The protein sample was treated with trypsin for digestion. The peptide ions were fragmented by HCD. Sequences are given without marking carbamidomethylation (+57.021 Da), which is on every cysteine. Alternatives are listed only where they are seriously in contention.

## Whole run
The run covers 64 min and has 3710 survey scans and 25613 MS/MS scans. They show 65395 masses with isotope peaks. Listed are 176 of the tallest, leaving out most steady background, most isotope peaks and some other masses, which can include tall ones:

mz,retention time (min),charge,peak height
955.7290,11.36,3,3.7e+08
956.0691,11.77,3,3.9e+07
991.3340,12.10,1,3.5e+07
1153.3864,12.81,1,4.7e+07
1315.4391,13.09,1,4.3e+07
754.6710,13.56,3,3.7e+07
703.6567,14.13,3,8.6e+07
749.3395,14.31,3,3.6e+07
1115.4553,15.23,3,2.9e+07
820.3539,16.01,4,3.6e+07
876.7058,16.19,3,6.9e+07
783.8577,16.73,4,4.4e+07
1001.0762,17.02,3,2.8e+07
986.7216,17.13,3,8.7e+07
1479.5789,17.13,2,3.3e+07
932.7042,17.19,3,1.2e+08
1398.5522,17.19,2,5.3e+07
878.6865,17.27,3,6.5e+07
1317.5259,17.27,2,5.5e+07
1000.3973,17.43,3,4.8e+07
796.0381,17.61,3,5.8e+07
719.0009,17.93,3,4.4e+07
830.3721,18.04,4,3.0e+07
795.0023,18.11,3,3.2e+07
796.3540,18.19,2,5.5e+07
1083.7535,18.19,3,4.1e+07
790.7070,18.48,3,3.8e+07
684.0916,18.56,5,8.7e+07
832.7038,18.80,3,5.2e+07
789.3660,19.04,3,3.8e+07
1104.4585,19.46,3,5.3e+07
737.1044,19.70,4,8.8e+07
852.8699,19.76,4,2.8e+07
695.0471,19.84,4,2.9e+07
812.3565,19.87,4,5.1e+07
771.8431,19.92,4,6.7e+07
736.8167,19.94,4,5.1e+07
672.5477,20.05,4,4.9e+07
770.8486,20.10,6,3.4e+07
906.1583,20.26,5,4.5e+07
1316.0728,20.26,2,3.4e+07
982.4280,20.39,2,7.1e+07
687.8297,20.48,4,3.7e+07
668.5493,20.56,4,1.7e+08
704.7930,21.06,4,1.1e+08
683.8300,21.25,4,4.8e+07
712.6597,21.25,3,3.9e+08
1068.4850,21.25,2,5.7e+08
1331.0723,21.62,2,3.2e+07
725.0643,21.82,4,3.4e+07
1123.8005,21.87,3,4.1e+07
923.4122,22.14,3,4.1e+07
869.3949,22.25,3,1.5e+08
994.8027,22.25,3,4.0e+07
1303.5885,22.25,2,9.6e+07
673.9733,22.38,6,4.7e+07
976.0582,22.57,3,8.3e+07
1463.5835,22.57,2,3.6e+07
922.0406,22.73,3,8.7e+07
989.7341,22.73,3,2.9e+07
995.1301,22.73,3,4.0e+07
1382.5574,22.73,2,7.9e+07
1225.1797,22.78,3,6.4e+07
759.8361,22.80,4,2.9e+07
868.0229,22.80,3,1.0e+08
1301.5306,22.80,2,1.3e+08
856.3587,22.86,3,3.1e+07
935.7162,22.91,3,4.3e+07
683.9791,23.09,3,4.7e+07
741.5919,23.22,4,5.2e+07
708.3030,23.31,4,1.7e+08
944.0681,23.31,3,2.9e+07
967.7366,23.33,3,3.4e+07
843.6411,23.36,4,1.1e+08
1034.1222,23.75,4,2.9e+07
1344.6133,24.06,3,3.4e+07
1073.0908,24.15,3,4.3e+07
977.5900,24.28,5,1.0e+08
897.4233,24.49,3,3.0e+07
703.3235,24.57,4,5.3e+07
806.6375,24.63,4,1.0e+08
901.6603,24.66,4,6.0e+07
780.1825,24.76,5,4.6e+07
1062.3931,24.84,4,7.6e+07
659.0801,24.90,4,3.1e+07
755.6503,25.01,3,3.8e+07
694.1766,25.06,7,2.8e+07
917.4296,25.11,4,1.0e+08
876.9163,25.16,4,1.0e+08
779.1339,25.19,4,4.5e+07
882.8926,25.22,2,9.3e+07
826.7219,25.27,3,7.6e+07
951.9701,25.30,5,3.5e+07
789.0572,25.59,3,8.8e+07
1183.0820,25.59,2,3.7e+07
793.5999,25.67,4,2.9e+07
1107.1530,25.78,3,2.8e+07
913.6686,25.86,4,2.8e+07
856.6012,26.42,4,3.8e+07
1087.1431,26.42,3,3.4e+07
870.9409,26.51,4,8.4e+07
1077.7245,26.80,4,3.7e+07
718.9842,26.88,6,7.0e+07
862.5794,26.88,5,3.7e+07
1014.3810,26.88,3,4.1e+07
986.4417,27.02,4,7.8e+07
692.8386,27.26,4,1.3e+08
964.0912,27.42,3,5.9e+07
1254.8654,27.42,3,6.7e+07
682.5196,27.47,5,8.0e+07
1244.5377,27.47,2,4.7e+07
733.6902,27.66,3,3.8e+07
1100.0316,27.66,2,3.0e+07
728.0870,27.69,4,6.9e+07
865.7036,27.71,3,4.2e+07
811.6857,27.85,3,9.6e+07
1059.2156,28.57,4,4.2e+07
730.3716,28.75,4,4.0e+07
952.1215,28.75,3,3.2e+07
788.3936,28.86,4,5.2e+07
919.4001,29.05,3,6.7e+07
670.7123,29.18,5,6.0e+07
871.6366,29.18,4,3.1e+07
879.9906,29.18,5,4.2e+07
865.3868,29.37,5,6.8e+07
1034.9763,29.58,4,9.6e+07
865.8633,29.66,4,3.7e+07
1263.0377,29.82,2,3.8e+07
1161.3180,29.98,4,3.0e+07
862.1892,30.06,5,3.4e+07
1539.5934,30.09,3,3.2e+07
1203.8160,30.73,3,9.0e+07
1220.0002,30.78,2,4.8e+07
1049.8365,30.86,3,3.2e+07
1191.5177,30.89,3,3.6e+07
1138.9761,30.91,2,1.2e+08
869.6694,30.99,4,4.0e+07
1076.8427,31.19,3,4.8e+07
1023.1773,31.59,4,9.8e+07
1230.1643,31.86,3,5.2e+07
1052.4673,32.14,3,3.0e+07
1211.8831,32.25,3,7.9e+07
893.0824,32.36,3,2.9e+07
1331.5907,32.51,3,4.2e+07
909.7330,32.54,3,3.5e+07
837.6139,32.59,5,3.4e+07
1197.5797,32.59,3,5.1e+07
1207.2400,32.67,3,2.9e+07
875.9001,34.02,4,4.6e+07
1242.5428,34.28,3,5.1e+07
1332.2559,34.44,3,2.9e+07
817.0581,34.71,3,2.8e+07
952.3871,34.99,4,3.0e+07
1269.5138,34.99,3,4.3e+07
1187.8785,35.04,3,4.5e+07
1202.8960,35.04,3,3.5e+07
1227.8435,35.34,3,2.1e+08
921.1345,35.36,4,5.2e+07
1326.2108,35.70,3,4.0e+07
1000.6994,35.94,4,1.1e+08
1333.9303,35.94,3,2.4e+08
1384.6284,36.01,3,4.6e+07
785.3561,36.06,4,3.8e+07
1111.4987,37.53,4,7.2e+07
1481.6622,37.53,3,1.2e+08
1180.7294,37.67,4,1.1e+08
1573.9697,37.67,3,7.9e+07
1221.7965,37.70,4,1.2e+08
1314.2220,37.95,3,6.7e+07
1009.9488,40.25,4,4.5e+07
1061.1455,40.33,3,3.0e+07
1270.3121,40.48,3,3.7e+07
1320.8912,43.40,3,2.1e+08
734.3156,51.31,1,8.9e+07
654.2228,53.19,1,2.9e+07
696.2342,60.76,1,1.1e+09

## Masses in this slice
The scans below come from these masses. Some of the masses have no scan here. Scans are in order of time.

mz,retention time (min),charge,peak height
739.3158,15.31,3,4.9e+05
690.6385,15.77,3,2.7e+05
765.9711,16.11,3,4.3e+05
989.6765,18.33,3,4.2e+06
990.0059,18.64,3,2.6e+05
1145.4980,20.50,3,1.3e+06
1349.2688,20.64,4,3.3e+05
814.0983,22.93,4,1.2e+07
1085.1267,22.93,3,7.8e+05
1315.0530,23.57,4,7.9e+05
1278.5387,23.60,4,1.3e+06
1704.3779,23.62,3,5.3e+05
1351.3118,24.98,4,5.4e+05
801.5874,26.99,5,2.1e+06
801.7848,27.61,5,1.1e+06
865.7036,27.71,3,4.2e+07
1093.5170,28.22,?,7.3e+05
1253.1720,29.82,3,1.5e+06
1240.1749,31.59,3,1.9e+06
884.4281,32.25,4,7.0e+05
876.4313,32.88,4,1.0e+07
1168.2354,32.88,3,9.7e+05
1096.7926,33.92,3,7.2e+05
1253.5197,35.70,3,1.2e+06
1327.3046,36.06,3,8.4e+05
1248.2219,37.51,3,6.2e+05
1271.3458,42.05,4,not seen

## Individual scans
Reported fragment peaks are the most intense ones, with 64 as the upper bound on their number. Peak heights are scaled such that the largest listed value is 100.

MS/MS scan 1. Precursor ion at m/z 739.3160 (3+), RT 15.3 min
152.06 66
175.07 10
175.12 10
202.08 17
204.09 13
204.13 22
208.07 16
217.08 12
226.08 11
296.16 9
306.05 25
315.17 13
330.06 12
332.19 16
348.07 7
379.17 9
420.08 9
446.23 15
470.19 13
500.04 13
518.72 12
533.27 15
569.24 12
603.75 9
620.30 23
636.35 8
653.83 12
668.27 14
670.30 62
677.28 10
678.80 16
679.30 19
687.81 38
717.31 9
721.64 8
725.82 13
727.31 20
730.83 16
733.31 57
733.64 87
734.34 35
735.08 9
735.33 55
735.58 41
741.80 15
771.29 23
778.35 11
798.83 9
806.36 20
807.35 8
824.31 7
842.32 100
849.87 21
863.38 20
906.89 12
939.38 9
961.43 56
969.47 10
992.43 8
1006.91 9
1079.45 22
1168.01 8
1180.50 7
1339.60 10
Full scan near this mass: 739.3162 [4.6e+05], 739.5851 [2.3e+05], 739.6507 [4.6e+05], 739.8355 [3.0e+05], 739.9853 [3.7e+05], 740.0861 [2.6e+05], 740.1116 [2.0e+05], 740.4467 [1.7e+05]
Annotated peaks:
* 204.13 = y2 +GK
* 332.19 = y3 +Q
* 446.23 = y4 +N
* 533.27 = y5 +S
* 620.30 = y6 +S
* 734.34 = y7 +N
* 863.38 = y8 +E
* 992.43 = y9 +E
* 1079.45 = y10 +S
* 1180.50 = y11 +T
* 687.81 = y13(2+) +PP
* 175.07 = b2 +SS
* 771.29 = b7
* 842.32 = b8 +A
* 939.38 = b9 +P
* 470.19 = b9(2+)
* 518.72 = b10(2+) +P
* 569.24 = b11(2+) +T
* 677.28 = b13(2+) +SE
* 741.80 = b14(2+) +E
* 798.83 = b15(2+) +N
* 1006.91 = b19(2+)
* 315.17 = y3-NH3
* 717.31 = y7-NH3
* 678.80 = y13-H2O(2+)
* 679.30 = y13-NH3(2+)
* 824.31 = b8-H2O
* 603.75 = b12-H2O(2+)
* 668.27 = b13-H2O(2+)
* 733.31 = precursor-H2O(3+)
* 733.64 = precursor-NH3(3+)
* 202.08 = int NS
* 217.08 = int TD
* 296.16 = int PPT
Best match: SSTDNHEAPPTSEENSSNQGK (prob. 0.99)

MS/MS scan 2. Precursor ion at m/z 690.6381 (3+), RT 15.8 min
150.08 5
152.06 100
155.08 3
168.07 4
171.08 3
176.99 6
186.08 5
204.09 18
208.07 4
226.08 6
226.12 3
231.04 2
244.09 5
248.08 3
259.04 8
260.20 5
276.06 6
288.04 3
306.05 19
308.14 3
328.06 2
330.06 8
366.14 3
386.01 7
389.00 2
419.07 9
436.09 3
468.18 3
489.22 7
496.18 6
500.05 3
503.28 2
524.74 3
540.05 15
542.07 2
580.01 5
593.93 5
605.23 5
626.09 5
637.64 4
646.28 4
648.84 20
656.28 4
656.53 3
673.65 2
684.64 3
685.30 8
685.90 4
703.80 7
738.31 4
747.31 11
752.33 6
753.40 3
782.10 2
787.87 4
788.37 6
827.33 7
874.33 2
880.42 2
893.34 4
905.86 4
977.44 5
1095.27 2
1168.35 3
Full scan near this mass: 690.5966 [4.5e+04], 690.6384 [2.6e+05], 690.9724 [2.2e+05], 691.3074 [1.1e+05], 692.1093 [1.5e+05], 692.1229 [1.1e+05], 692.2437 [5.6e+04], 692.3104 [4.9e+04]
Annotated peaks:
* 260.20 = y2 +IK
* 503.28 = y4 +NE
* 787.87 = y14(2+)
* 244.09 = b2 +DQ
* 496.18 = b4 +DH
* 893.34 = b8
* 905.86 = b16(2+)
* 226.08 = b2-H2O
* 468.18 = a4
* 684.64 = precursor-H2O(3+)
* 788.37 = y14(2+) iso1
Best match: DQDHPDGQENDSTKNEIK (prob. 0.90)

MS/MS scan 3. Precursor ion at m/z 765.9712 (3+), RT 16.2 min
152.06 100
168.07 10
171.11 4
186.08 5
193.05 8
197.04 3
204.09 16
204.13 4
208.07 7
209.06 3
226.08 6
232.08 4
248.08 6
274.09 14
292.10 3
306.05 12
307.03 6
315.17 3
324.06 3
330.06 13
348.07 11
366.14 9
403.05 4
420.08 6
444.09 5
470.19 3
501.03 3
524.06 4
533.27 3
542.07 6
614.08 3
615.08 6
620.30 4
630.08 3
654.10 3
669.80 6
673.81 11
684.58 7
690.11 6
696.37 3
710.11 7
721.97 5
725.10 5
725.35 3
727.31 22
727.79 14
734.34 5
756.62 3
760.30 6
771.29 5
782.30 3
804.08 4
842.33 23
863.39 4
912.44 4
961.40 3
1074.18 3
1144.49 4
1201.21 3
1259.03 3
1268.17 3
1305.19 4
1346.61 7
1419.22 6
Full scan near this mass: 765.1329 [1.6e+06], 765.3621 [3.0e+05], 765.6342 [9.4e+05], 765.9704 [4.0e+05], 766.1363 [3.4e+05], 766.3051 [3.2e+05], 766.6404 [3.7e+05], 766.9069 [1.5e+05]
Relative to scan 1, the neutral mass is about 79.97 Da heavier. Recurring here: scan 1's b7, b8, b9(2+), y2, y5, y6, y7 and y8. Moved by the same mass, divided by the ion's charge: that scan's y13(2+) to 727.79.
Annotated peaks:
* 204.13 = y2 +GK
* 533.27 = y5 +SNQ
* 620.30 = y6 +S
* 734.34 = y7 +N
* 863.39 = y8 +E
* 727.79 = y13(2+)
* 771.29 = b7
* 842.33 = b8 +A
* 470.19 = b9(2+) +P
* 315.17 = y3-NH3
* 760.30 = precursor-NH3(3+)
Best match: SSTDNHEAPPTS[Phospho]EENSSNQGK (prob. 0.65) or SSTDNHEAPPT[Phospho]SEENSSNQGK (prob. 0.20)

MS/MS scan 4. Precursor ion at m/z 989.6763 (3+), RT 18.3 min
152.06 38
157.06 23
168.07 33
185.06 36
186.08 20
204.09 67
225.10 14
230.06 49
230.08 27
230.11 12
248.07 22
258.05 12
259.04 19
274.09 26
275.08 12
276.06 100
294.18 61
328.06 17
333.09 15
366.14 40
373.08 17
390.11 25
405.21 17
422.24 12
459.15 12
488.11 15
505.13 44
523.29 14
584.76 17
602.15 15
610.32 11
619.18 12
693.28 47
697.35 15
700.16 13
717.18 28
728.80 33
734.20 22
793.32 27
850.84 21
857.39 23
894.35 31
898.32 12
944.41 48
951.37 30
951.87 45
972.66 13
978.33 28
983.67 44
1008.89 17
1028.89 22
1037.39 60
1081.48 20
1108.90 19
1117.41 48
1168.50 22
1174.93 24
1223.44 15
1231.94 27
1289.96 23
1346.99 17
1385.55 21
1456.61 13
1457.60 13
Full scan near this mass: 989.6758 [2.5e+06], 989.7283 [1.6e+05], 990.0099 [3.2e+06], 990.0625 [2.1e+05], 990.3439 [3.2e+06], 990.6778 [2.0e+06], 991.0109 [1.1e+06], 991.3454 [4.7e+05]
Annotated peaks:
* 294.18 = y2 +FK
* 422.24 = y3 +Q
* 523.29 = y4 +T
* 610.32 = y5 +S
* 697.35 = y6 +S
* 944.41 = y8 +SC
* 1081.48 = y9 +H
* 1168.50 = y10 +S
* 584.76 = y10(2+)
* 1385.55 = y12 +GC
* 693.28 = y12(2+)
* 1456.61 = y13 +A
* 728.80 = y13(2+)
* 793.32 = y14(2+) +E
* 850.84 = y15(2+) +D
* 894.35 = y16(2+) +S
* 951.37 = y17(2+) +N
* 1008.89 = y18(2+) +D
* 1037.39 = y19(2+) +G
* 1117.41 = y20(2+) +C
* 1174.93 = y21(2+) +D
* 1231.94 = y22(2+) +N
* 276.06 = b2 +CD
* 390.11 = b3 +N
* 505.13 = b4 +D
* 619.18 = b5 +N
* 734.20 = b6 +D
* 405.21 = y3-NH3
* 1028.89 = y19-NH3(2+)
* 1108.90 = y20-NH3(2+)
* 1223.44 = y22-NH3(2+)
* 258.05 = b2-H2O
* 373.08 = b3-NH3
* 488.11 = b4-NH3
* 602.15 = b5-NH3
* 717.18 = b6-NH3
* 248.07 = a2
* 983.67 = precursor-H2O(3+)
* 225.10 = int SH
* 230.08 = int DN
* 230.11 = int TQ
* 333.09 = int DCG
* 459.15 = int DNDN
* 951.87 = y17(2+) iso1
Best match: CDNDNDCGDNSDEAGCSHSCSSTQFK (prob. 0.99)

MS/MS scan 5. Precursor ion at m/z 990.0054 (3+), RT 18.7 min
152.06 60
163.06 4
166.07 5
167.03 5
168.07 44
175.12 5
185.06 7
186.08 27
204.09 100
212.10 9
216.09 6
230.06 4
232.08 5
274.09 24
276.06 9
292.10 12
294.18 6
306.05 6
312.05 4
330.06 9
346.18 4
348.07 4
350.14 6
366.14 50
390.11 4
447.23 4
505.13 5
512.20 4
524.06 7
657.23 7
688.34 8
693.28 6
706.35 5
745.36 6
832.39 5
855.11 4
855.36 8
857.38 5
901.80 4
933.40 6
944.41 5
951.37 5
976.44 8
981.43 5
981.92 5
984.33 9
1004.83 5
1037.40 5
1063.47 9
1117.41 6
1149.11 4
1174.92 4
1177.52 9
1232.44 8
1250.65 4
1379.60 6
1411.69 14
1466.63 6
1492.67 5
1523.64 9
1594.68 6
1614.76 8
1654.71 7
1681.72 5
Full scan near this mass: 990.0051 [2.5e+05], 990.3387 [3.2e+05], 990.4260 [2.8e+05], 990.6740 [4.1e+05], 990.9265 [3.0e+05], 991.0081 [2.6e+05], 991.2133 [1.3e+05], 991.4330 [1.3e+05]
Compared with scan 4, the neutral mass is about 0.99 Da heavier. Recurring here: scan 4's b4, y2, y8, y12(2+), y17(2+), y19(2+), y20(2+) and y21(2+). Shifted by that mass, divided by the ion's charge: scan 4's y22(2+) to 1232.44.
Annotated peaks:
* 294.18 = y2 +FK
* 857.38 = y7
* 944.41 = y8 +S
* 693.28 = y12(2+)
* 951.37 = y17(2+)
* 1037.40 = y19(2+) +GD
* 1117.41 = y20(2+) +C
* 1174.92 = y21(2+) +D
* 1232.44 = y22(2+) +N[Deamidated]
* 276.06 = b2 +CD
* 390.11 = b3 +N
* 505.13 = b4 +D
* 1063.47 = y9-H2O
* 984.33 = precursor-NH3(3+)
Best match: CDNDN[Deamidated]DCGDNSDEAGCSHSCSSTQFK (prob. 0.85)

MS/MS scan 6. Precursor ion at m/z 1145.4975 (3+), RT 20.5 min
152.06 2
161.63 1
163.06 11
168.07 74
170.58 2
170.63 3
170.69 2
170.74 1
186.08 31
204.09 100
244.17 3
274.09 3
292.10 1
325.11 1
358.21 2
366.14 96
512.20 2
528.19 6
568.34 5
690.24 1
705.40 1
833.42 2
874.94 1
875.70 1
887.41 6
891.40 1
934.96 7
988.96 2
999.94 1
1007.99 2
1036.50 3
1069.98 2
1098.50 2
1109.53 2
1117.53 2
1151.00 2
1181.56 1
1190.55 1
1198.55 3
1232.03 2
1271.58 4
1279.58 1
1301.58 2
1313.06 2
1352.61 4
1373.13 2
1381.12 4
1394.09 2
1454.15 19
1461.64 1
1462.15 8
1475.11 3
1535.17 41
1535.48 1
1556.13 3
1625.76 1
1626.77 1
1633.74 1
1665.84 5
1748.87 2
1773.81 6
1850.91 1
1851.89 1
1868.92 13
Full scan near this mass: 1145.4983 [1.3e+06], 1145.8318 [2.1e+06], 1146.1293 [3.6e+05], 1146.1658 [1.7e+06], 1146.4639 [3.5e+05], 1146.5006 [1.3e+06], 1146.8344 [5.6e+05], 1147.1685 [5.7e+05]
Annotated peaks:
* 244.17 = y2 +PK
* 358.21 = y3 +N
* 568.34 = y5 +PI
* 705.40 = y6 +H
* 1098.50 = b10
* 168.07 = HexNAc-2H2O oxonium
* 186.08 = HexNAc-H2O oxonium
* 204.09 = HexNAc oxonium
* 366.14 = HexHexNAc oxonium
* 512.20 = HexHexNAcFuc oxonium
* 528.19 = Hex2HexNAc oxonium
* 833.42 = Y0(2+)
* 934.96 = Y1(2+)
* 1007.99 = Y1+Fuc(2+)
* 1036.50 = Y2(2+)
* 1109.53 = Y2+Fuc(2+)
* 1117.53 = Y3(2+)
* 1198.55 = Y4(2+)
* 1279.58 = Y5(2+)
* 1665.84 = Y0
* 1868.92 = Y1
Best match: VTGLNCTTNHPINPK with an N-glycan of about 1769 Da, composition not settled (prob. 0.90)

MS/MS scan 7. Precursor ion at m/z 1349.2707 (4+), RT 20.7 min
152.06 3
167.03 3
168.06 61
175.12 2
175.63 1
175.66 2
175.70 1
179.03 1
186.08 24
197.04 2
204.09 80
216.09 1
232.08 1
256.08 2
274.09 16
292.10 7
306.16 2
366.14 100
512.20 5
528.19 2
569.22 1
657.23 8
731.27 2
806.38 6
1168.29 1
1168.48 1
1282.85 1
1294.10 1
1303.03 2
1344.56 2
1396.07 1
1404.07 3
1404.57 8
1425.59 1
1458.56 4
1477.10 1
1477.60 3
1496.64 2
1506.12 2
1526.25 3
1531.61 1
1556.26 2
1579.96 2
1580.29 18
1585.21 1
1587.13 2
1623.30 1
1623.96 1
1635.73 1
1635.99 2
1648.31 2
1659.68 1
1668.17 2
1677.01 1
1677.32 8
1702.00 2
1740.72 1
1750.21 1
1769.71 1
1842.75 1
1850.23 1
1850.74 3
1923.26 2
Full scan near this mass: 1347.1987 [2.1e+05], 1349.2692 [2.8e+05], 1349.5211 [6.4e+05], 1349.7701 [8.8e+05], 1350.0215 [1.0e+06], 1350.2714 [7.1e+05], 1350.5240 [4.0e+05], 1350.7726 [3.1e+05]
Annotated peaks:
* 175.12 = y1 +R
* 306.16 = y2 +M
* 806.38 = y7
* 1168.48 = y10 +CSD
* 1425.59 = y13 +GVT
* 1496.64 = y14 +A
* 168.06 = HexNAc-2H2O oxonium
* 186.08 = HexNAc-H2O oxonium
* 204.09 = HexNAc oxonium
* 274.09 = NeuAc-H2O oxonium
* 292.10 = NeuAc oxonium
* 366.14 = HexHexNAc oxonium
* 512.20 = HexHexNAcFuc oxonium
* 528.19 = Hex2HexNAc oxonium
* 657.23 = HexHexNAcNeuAc oxonium
* 1404.07 = Y1(2+)
* 1477.10 = Y1+Fuc(2+)
* 1404.57 = Y1(2+) iso1
* 1477.60 = Y1+Fuc(2+) iso1
Best match: HSN[Glycan:HexNAc6Hex7Fuc1NeuAc1]CTHQQDAGVTCSDGSNLEMR (prob. 0.90)

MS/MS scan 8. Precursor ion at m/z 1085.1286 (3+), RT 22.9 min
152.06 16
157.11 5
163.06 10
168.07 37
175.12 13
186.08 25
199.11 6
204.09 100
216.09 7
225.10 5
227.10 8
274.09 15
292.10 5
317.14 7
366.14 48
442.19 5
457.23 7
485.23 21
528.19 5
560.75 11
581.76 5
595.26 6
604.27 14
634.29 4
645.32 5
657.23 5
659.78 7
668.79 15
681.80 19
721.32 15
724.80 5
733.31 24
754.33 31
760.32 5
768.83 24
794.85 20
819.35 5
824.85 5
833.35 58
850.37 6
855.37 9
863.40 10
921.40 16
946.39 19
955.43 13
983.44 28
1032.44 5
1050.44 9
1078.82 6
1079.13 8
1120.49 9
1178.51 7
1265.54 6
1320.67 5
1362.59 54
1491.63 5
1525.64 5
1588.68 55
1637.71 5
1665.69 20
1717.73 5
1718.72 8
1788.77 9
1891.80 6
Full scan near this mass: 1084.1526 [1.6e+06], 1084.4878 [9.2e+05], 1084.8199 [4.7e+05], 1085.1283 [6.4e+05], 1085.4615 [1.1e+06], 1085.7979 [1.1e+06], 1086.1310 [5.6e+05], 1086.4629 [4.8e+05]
Annotated peaks:
* 175.12 = y1 +R
* 634.29 = y5
* 721.32 = y6 +S
* 850.37 = y7 +E
* 921.40 = y8 +A
* 1050.44 = y9 +E
* 1178.51 = y10 +Q
* 1265.54 = y11 +S
* 1362.59 = y12 +P
* 681.80 = y12(2+)
* 1491.63 = y13 +E
* 1588.68 = y14 +P
* 794.85 = y14(2+)
* 1717.73 = y15 +E
* 1788.77 = y16 +A
* 317.14 = b2 +RC
* 485.23 = b4 +PA
* 754.33 = b7 +PGD
* 855.37 = b8 +T
* 983.44 = b9 +Q
* 1120.49 = b10 +H
* 560.75 = b10(2+)
* 604.27 = b11(2+) +S
* 668.79 = b12(2+) +E
* 733.31 = b13(2+) +E
* 768.83 = b14(2+) +A
* 1665.69 = b15 +E
* 833.35 = b15(2+)
* 946.39 = b17(2+) +PE
* 157.11 = y1-H2O
* 1032.44 = y9-H2O
* 595.26 = b11-H2O(2+)
* 659.78 = b12-H2O(2+)
* 724.80 = b13-NH3(2+)
* 760.32 = b14-NH3(2+)
* 457.23 = a4
* 955.43 = a9
* 199.11 = int EP-CO
* 225.10 = int HS
* 227.10 = int EP
* 442.19 = int EPSQ
Best match: RCPAPGDTQHSEEAEPEPSQEAESGSWER (prob. 0.99)

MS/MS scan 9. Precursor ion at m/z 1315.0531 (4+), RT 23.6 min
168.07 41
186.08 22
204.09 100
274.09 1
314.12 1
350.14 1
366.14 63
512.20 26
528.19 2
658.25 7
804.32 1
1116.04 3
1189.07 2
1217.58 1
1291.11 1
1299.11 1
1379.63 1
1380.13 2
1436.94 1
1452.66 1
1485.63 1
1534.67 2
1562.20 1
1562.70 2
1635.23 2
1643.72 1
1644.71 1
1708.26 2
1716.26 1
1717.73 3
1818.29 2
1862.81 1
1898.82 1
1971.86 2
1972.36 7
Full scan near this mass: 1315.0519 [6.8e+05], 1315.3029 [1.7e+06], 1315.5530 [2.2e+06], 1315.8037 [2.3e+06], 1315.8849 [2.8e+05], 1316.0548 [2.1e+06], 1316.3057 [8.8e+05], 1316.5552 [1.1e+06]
Annotated peaks: no assignments
Best match: no confident match

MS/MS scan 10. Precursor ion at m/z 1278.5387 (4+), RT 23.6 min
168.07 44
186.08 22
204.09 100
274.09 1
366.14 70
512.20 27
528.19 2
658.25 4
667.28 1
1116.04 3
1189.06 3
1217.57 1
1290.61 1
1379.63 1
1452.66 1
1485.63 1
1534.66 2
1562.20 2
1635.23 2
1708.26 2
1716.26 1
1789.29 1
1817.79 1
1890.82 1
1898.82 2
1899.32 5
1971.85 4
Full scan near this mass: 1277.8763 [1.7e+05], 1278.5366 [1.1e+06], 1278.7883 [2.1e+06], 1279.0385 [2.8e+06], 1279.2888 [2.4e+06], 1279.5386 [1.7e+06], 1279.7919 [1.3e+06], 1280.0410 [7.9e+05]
Annotated peaks: no assignments
Best match: unidentified

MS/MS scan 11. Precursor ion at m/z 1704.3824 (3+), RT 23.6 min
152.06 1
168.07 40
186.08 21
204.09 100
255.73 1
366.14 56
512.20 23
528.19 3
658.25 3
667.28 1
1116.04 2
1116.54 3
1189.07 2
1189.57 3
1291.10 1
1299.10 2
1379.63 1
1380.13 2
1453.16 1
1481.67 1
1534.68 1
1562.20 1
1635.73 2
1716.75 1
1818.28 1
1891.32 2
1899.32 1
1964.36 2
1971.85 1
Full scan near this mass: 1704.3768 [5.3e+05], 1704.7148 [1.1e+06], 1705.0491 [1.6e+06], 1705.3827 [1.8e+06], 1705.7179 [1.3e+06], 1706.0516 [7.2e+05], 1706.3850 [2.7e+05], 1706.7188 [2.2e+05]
Annotated peaks: no assignments
Best match: unknown

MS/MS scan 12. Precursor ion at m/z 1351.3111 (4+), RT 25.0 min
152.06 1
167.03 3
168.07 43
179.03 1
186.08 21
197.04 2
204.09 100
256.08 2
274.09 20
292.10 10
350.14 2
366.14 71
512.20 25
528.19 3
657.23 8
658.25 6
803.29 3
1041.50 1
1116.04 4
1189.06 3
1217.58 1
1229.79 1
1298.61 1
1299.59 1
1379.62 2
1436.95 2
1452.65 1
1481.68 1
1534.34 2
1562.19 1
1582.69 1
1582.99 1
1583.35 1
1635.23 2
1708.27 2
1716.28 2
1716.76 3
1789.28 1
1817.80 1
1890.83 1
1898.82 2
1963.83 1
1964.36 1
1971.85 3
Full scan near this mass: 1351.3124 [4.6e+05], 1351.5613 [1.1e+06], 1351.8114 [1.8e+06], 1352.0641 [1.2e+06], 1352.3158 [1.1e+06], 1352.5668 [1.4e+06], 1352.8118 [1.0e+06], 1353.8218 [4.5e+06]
Annotated peaks: no assignments
Best match: unidentified

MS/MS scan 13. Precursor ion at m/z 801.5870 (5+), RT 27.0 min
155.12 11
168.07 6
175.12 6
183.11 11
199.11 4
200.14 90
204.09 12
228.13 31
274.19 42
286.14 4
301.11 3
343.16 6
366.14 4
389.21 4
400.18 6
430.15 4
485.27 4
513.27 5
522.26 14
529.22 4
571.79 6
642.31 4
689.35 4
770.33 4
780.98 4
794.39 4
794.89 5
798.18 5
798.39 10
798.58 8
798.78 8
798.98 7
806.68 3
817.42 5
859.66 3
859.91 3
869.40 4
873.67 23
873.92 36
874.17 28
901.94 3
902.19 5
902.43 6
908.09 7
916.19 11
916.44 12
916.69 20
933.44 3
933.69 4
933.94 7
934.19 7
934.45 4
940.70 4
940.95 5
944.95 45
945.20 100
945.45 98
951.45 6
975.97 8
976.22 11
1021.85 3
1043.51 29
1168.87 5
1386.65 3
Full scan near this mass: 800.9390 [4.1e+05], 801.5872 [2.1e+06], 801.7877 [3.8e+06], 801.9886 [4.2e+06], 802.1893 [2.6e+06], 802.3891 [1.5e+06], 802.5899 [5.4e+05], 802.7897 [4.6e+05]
Annotated peaks:
* 175.12 = y1 +R
* 274.19 = y2 +V
* 389.21 = y3 +D
* 689.35 = y6 +GKD
* 817.42 = y7 +Q
* 1043.51 = y9 +PE
* 522.26 = y9(2+)
* 571.79 = y10(2+) +V
* 1386.65 = y12 +ED
* 908.09 = y24(3+)
* 228.13 = b2 +NI
* 343.16 = b3 +D
* 400.18 = b4 +G
* 513.27 = b5 +I
* 916.44 = b25(3+)
* 200.14 = a2
* 485.27 = a5
* 798.18 = precursor-NH3(5+)
* 286.14 = int IDG
* 301.11 = int GDQ
* 430.15 = int GDQE
* 798.39 = precursor-NH3(5+) iso1
Best match: NIDGIGDQEVIKPENGEHQDSTLKEDVPEQGKDDVR (prob. 0.90)

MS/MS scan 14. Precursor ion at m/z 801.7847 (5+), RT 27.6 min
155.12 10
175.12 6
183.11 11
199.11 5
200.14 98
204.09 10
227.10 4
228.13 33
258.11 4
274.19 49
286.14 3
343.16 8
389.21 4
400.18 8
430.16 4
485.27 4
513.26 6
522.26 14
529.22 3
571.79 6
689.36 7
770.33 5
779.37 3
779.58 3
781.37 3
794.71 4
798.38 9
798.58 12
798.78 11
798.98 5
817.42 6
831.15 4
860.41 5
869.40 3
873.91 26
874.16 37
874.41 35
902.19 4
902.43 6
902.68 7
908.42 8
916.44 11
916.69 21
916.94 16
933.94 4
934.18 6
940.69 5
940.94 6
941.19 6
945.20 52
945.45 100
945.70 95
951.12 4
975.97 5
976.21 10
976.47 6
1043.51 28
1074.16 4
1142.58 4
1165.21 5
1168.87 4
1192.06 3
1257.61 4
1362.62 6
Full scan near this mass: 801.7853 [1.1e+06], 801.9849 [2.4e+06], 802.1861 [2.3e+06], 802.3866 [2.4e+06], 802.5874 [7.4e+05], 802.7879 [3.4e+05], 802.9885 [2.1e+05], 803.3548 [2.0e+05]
Relative to scan 13, this peptide measures about 0.99 Da heavier. Recurring here: that scan's y1, y2, y3, y6, y7, y9, y9(2+) and y10(2+). Moved by the same mass, divided by the ion's charge: that scan's y24(3+) to 908.42.
Annotated peaks:
* 175.12 = y1 +R
* 274.19 = y2 +V
* 389.21 = y3 +D
* 689.36 = y6 +GKD
* 817.42 = y7 +Q
* 1043.51 = y9 +PE
* 522.26 = y9(2+)
* 1142.58 = y10 +V
* 571.79 = y10(2+)
* 1257.61 = y11 +D
* 794.71 = y21(3+)
* 908.42 = y24(3+) +PEN[Deamidated]
* 951.12 = y25(3+) +K
* 228.13 = b2 +NI
* 343.16 = b3 +D
* 400.18 = b4 +G
* 513.26 = b5 +I
* 200.14 = a2
* 485.27 = a5
* 798.38 = precursor-NH3(5+)
* 286.14 = int IDG
* 430.16 = int GDQE
* 798.58 = precursor-NH3(5+) iso1
* 798.78 = precursor-NH3(5+) iso2
* 798.98 = precursor-NH3(5+) iso3
Best match: NIDGIGDQEVIKPEN[Deamidated]GEHQDSTLKEDVPEQGKDDVR (prob. 0.80) or NIDGIGDQEVIKPENGEHQ[Deamidated]DSTLKEDVPEQGKDDVR (prob. 0.05)

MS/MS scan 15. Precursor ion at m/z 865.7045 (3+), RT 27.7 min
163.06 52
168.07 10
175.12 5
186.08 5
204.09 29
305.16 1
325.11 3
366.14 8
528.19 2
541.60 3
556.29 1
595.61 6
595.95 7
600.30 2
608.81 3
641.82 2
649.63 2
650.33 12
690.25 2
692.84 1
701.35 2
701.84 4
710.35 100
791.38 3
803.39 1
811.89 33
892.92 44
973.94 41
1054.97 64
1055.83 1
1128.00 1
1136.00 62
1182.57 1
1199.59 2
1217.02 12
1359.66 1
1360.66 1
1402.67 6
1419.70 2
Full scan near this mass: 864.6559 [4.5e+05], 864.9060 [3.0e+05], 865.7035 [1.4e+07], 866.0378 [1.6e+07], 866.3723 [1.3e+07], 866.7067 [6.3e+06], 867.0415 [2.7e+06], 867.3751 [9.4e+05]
Annotated peaks:
* 175.12 = y1 +R
* 556.29 = y4 +SFF
* 305.16 = y2-NH3
* 168.07 = HexNAc-2H2O oxonium
* 186.08 = HexNAc-H2O oxonium
* 204.09 = HexNAc oxonium
* 366.14 = HexHexNAc oxonium
* 528.19 = Hex2HexNAc oxonium
* 541.60 = Y2(3+)
* 595.61 = Y3(3+)
* 608.81 = Y0(2+)
* 649.63 = Y4(3+)
* 710.35 = Y1(2+)
* 811.89 = Y2(2+)
* 892.92 = Y3(2+)
* 973.94 = Y4(2+)
* 1054.97 = Y5(2+)
* 1419.70 = Y1
* 595.95 = Y3(3+) iso1
Best match: RFN[Glycan:HexNAc2Hex6]GSVSFFR (prob. 0.90)

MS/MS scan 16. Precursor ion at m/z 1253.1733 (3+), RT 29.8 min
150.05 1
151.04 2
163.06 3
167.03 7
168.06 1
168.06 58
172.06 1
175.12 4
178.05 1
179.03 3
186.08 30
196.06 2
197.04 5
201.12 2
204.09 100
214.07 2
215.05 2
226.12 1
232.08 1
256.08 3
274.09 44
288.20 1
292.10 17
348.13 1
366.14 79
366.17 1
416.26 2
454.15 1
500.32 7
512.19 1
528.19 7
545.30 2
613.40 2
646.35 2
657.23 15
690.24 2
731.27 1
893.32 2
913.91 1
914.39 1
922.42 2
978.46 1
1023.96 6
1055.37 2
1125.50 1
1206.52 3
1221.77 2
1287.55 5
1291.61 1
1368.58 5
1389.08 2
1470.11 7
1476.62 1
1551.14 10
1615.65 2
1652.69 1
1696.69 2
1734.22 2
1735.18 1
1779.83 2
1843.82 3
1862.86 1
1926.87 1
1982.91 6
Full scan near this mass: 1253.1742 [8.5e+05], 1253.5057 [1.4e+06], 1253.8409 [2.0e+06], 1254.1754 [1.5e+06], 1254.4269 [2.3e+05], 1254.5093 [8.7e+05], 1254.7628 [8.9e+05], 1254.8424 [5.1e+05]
Annotated peaks:
* 175.12 = y1 +R
* 288.20 = y2 +I
* 416.26 = y3 +Q
* 545.30 = y4 +E
* 646.35 = y5 +T
* 978.46 = y8 +ANM[Oxidation]
* 1652.69 = b15-NH3
* 168.06 = HexNAc-2H2O oxonium
* 186.08 = HexNAc-H2O oxonium
* 204.09 = HexNAc oxonium
* 274.09 = NeuAc-H2O oxonium
* 292.10 = NeuAc oxonium
* 366.14 = HexHexNAc oxonium
* 528.19 = Hex2HexNAc oxonium
* 657.23 = HexHexNAcNeuAc oxonium
* 922.42 = Y0(2+)
* 1023.96 = Y1(2+)
* 1125.50 = Y2(2+)
* 1206.52 = Y3(2+)
* 1287.55 = Y4(2+)
* 1368.58 = Y5(2+)
* 1843.82 = Y0
Best match: GTFTDCALANM[Oxidation]TEQIR, glycosylated (about 1914 Da of glycan, composition uncertain) (prob. 0.90)

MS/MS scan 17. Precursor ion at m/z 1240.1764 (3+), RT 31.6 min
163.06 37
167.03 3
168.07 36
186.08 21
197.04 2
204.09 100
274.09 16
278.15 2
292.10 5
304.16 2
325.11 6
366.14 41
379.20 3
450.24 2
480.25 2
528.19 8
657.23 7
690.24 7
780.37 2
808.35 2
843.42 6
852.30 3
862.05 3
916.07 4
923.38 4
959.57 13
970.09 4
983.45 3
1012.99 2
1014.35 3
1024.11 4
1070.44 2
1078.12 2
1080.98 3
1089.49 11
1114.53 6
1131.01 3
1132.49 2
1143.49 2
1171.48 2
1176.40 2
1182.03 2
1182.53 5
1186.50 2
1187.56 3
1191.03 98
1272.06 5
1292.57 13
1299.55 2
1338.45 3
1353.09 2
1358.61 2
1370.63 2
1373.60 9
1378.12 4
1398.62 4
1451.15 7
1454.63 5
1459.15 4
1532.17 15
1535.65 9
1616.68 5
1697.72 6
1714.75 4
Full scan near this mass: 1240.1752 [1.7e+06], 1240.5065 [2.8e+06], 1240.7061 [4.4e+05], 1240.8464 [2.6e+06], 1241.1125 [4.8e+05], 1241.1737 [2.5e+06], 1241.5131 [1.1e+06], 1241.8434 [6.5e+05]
Annotated peaks:
* 278.15 = y2 +MK
* 379.20 = y3 +T
* 480.25 = y4 +T
* 780.37 = y6 +WN
* 1370.63 = y11
* 1714.75 = y14 +SQE
* 808.35 = b7
* 923.38 = b8 +D
* 1070.44 = b9 +F
* 1171.48 = b10 +T
* 1299.55 = b11 +Q
* 1398.62 = b12 +V
* 1697.72 = y14-NH3
* 1143.49 = a10
* 168.07 = HexNAc-2H2O oxonium
* 186.08 = HexNAc-H2O oxonium
* 204.09 = HexNAc oxonium
* 366.14 = HexHexNAc oxonium
* 528.19 = Hex2HexNAc oxonium
* 862.05 = Y2(3+)
* 916.07 = Y3(3+)
* 970.09 = Y4(3+)
* 1024.11 = Y5(3+)
* 1089.49 = Y0(2+)
* 1191.03 = Y1(2+)
* 1292.57 = Y2(2+)
* 1373.60 = Y3(2+)
* 1454.63 = Y4(2+)
* 1535.65 = Y5(2+)
Best match: KDYGSQEDFTQVWNTTMK plus an N-glycan near 1541 Da; its composition is open (prob. 0.90)

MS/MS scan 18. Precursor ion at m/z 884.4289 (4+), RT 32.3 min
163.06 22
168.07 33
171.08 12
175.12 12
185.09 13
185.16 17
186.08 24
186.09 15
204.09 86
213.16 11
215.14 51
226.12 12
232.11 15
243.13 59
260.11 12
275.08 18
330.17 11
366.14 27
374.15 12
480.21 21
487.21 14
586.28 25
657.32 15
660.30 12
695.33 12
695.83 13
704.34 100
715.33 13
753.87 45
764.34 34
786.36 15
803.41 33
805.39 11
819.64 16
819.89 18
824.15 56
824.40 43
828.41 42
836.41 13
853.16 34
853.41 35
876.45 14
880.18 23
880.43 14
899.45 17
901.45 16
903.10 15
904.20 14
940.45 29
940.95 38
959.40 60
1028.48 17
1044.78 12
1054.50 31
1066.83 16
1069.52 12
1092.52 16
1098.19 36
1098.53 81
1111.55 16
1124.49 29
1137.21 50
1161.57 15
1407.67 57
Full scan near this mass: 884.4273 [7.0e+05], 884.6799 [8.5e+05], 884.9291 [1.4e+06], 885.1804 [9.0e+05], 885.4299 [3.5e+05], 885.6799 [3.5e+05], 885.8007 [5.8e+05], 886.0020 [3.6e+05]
Annotated peaks:
* 901.45 = y7
* 1407.67 = y12
* 704.34 = y12(2+)
* 753.87 = y13(2+) +V
* 803.41 = y14(2+) +V
* 940.45 = y16(2+) +NC
* 1054.50 = y18(2+) +DL
* 1161.57 = y20(2+) +TL
* 836.41 = y22(3+) +GQ
* 903.10 = y24(3+) +AE
* 1098.19 = y30(3+)
* 243.13 = b2 +IE
* 828.41 = b8
* 899.45 = b9 +A
* 1028.48 = b10 +E
* 695.33 = y12-H2O(2+)
* 215.14 = a2
* 880.18 = precursor-NH3(4+)
* 330.17 = int TLD
* 374.15 = int NCV
* 487.21 = int PSSSQ
* 586.28 = int PSSSQV
* 695.83 = y12-H2O(2+) iso1
* 880.43 = precursor-NH3(4+) iso1
* 940.95 = y16(2+) iso1
* 1098.53 = y30(3+) iso1
Best match: IEPSSSQVAEGQTLDLNCVVPGQSHAQVTW[Dioxidation]HK (prob. 0.35)

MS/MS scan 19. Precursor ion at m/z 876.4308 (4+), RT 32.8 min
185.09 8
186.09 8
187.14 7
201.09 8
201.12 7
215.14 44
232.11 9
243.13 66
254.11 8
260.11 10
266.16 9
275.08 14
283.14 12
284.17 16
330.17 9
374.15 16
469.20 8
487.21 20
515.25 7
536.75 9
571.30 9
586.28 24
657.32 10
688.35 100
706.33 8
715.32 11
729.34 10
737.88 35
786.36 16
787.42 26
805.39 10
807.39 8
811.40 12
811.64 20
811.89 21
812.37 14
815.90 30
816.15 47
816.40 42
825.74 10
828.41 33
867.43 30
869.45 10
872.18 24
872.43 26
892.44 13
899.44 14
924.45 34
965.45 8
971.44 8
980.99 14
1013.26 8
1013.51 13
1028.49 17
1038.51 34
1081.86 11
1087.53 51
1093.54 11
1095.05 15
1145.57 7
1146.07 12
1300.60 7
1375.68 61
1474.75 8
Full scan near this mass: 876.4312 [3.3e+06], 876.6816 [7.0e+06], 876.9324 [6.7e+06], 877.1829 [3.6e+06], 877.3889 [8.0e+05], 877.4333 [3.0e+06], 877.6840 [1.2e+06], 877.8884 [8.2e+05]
Annotated peaks:
* 284.17 = y2 +HK
* 571.30 = y4 +TW
* 1093.54 = y9
* 1375.68 = y12 +PGQ
* 688.35 = y12(2+)
* 1474.75 = y13 +V
* 737.88 = y13(2+)
* 787.42 = y14(2+) +V
* 867.43 = y15(2+) +C
* 924.45 = y16(2+) +N
* 980.99 = y17(2+) +L
* 1038.51 = y18(2+) +D
* 1095.05 = y19(2+) +L
* 1145.57 = y20(2+) +T
* 825.74 = y22(3+) +GQ
* 892.44 = y24(3+) +AE
* 1087.53 = y30(3+)
* 815.90 = y30(4+)
* 243.13 = b2 +IE
* 729.34 = b7
* 828.41 = b8 +V
* 899.44 = b9 +A
* 1028.49 = b10 +E
* 266.16 = y2-H2O
* 215.14 = a2
* 872.18 = precursor-NH3(4+)
* 185.09 = int PS
* 186.09 = int GQ
* 201.09 = int AE
* 201.12 = int VT
* 232.11 = int CV-CO
* 260.11 = int CV
* 275.08 = int NC
* 283.14 = int PGQ
* 330.17 = int TLD
* 374.15 = int NCV
* 487.21 = int PSSSQ
* 586.28 = int PSSSQV
* 816.15 = y30(4+) iso1
* 816.40 = y30(4+) iso2
* 872.43 = precursor-NH3(4+) iso1
* 1146.07 = y20(2+) iso1
Best match: IEPSSSQVAEGQTLDLNCVVPGQSHAQVTWHK (prob. 0.99)

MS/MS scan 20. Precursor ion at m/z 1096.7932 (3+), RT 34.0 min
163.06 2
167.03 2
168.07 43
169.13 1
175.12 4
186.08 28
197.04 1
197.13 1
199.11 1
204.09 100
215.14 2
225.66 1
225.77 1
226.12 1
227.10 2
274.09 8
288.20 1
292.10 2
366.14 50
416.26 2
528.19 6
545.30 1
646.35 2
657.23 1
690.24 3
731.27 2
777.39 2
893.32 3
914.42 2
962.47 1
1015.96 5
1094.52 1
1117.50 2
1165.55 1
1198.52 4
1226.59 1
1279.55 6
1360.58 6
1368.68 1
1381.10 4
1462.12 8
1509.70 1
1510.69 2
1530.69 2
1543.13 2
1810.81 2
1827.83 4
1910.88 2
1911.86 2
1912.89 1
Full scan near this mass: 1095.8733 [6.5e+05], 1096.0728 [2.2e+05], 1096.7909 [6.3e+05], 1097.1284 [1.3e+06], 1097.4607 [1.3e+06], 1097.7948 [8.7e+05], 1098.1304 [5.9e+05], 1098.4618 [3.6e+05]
Annotated peaks:
* 175.12 = y1 +R
* 288.20 = y2 +I
* 416.26 = y3 +Q
* 545.30 = y4 +E
* 646.35 = y5 +T
* 777.39 = y6 +M
* 962.47 = y8 +AN
* 168.07 = HexNAc-2H2O oxonium
* 186.08 = HexNAc-H2O oxonium
* 204.09 = HexNAc oxonium
* 366.14 = HexHexNAc oxonium
* 528.19 = Hex2HexNAc oxonium
* 914.42 = Y0(2+)
* 1015.96 = Y1(2+)
* 1117.50 = Y2(2+)
* 1198.52 = Y3(2+)
* 1279.55 = Y4(2+)
* 1360.58 = Y5(2+)
* 1827.83 = Y0
Best match: GTFTDCALANMTEQIR carrying about 1461 Da of N-glycan of unsettled composition (prob. 0.90)

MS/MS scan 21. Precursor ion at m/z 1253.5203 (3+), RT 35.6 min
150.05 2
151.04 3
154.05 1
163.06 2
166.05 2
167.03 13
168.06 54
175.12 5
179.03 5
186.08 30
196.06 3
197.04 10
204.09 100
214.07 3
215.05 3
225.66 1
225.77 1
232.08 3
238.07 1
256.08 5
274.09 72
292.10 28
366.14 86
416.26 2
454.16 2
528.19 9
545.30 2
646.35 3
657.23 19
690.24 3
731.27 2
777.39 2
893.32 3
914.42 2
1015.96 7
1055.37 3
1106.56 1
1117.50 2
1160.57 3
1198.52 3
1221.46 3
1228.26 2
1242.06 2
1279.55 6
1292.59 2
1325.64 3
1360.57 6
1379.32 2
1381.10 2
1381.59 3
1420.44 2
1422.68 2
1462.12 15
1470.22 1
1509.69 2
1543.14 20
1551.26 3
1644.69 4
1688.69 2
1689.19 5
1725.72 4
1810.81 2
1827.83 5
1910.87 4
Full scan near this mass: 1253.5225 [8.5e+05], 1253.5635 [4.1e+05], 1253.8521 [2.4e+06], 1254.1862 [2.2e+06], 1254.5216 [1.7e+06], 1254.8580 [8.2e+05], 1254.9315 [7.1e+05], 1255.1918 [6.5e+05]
Annotated peaks:
* 175.12 = y1 +R
* 416.26 = y3 +QI
* 545.30 = y4 +E
* 646.35 = y5 +T
* 777.39 = y6 +M
* 168.06 = HexNAc-2H2O oxonium
* 186.08 = HexNAc-H2O oxonium
* 204.09 = HexNAc oxonium
* 366.14 = HexHexNAc oxonium
* 528.19 = Hex2HexNAc oxonium
* 914.42 = Y0(2+)
* 1015.96 = Y1(2+)
* 1117.50 = Y2(2+)
* 1198.52 = Y3(2+)
* 1279.55 = Y4(2+)
* 1360.57 = Y5(2+)
* 1827.83 = Y0
Best match: GTFTDCALANMTEQIR with an N-glycan of about 1931 Da, composition not settled (prob. 0.90)

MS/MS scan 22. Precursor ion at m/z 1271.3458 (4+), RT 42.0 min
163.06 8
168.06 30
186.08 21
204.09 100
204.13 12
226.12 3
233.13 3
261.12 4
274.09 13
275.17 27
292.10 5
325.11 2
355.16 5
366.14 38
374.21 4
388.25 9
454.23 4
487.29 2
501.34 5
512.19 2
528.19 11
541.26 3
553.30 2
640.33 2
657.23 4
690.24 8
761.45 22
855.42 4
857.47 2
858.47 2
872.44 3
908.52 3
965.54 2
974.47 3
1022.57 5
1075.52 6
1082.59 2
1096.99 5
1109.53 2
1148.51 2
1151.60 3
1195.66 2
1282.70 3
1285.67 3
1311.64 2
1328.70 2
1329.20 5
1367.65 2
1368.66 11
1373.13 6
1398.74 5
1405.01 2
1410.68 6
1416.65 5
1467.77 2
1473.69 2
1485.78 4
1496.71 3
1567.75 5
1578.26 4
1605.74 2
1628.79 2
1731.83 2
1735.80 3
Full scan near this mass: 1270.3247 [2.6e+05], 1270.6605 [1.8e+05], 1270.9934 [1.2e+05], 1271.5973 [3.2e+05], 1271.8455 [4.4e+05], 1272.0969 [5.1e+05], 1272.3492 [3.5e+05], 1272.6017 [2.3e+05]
Annotated peaks: no assignments
Best match: unassigned

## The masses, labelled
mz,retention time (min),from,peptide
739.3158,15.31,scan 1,SSTDNHEAPPTSEENSSNQGK
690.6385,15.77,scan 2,DQDHPDGQENDSTKNEIK
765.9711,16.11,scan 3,SSTDNHEAPPTS[Phospho]EENSSNQGK (site uncertain)
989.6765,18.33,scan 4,CDNDNDCGDNSDEAGCSHSCSSTQFK
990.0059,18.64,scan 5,CDNDN[Deamidated]DCGDNSDEAGCSHSCSSTQFK
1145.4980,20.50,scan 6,"VTGLNCTTNHPINPK with an N-glycan of about 1769 Da, composition not settled"
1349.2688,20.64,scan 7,HSN[Glycan:HexNAc6Hex7Fuc1NeuAc1]CTHQQDAGVTCSDGSNLEMR
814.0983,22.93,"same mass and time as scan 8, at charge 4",RCPAPGDTQHSEEAEPEPSQEAESGSWER
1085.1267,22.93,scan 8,RCPAPGDTQHSEEAEPEPSQEAESGSWER
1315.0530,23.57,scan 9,unknown
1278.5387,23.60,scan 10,unknown
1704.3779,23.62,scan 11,unknown
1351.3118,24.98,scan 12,unknown
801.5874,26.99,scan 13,NIDGIGDQEVIKPENGEHQDSTLKEDVPEQGKDDVR
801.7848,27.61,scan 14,NIDGIGDQEVIKPEN[Deamidated]GEHQDSTLKEDVPEQGKDDVR (site uncertain)
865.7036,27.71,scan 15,RFN[Glycan:HexNAc2Hex6]GSVSFFR
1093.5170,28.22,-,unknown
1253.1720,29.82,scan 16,GTFTDCALANM[Oxidation]TEQIR carrying about 1914 Da of N-glycan of unsettled composition
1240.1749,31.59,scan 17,KDYGSQEDFTQVWNTTMK carrying about 1541 Da of N-glycan of unsettled composition
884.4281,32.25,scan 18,IEPSSSQVAEGQTLDLNCVVPGQSHAQVTW[Dioxidation]HK (only a guess)
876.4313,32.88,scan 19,IEPSSSQVAEGQTLDLNCVVPGQSHAQVTWHK
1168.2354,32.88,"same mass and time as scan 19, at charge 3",IEPSSSQVAEGQTLDLNCVVPGQSHAQVTWHK
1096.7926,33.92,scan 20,GTFTDCALANMTEQIR carrying about 1461 Da of N-glycan of unsettled composition
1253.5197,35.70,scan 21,GTFTDCALANMTEQIR plus an N-glycan near 1931 Da; its composition is open
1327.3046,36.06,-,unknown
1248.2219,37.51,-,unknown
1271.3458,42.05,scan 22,unknown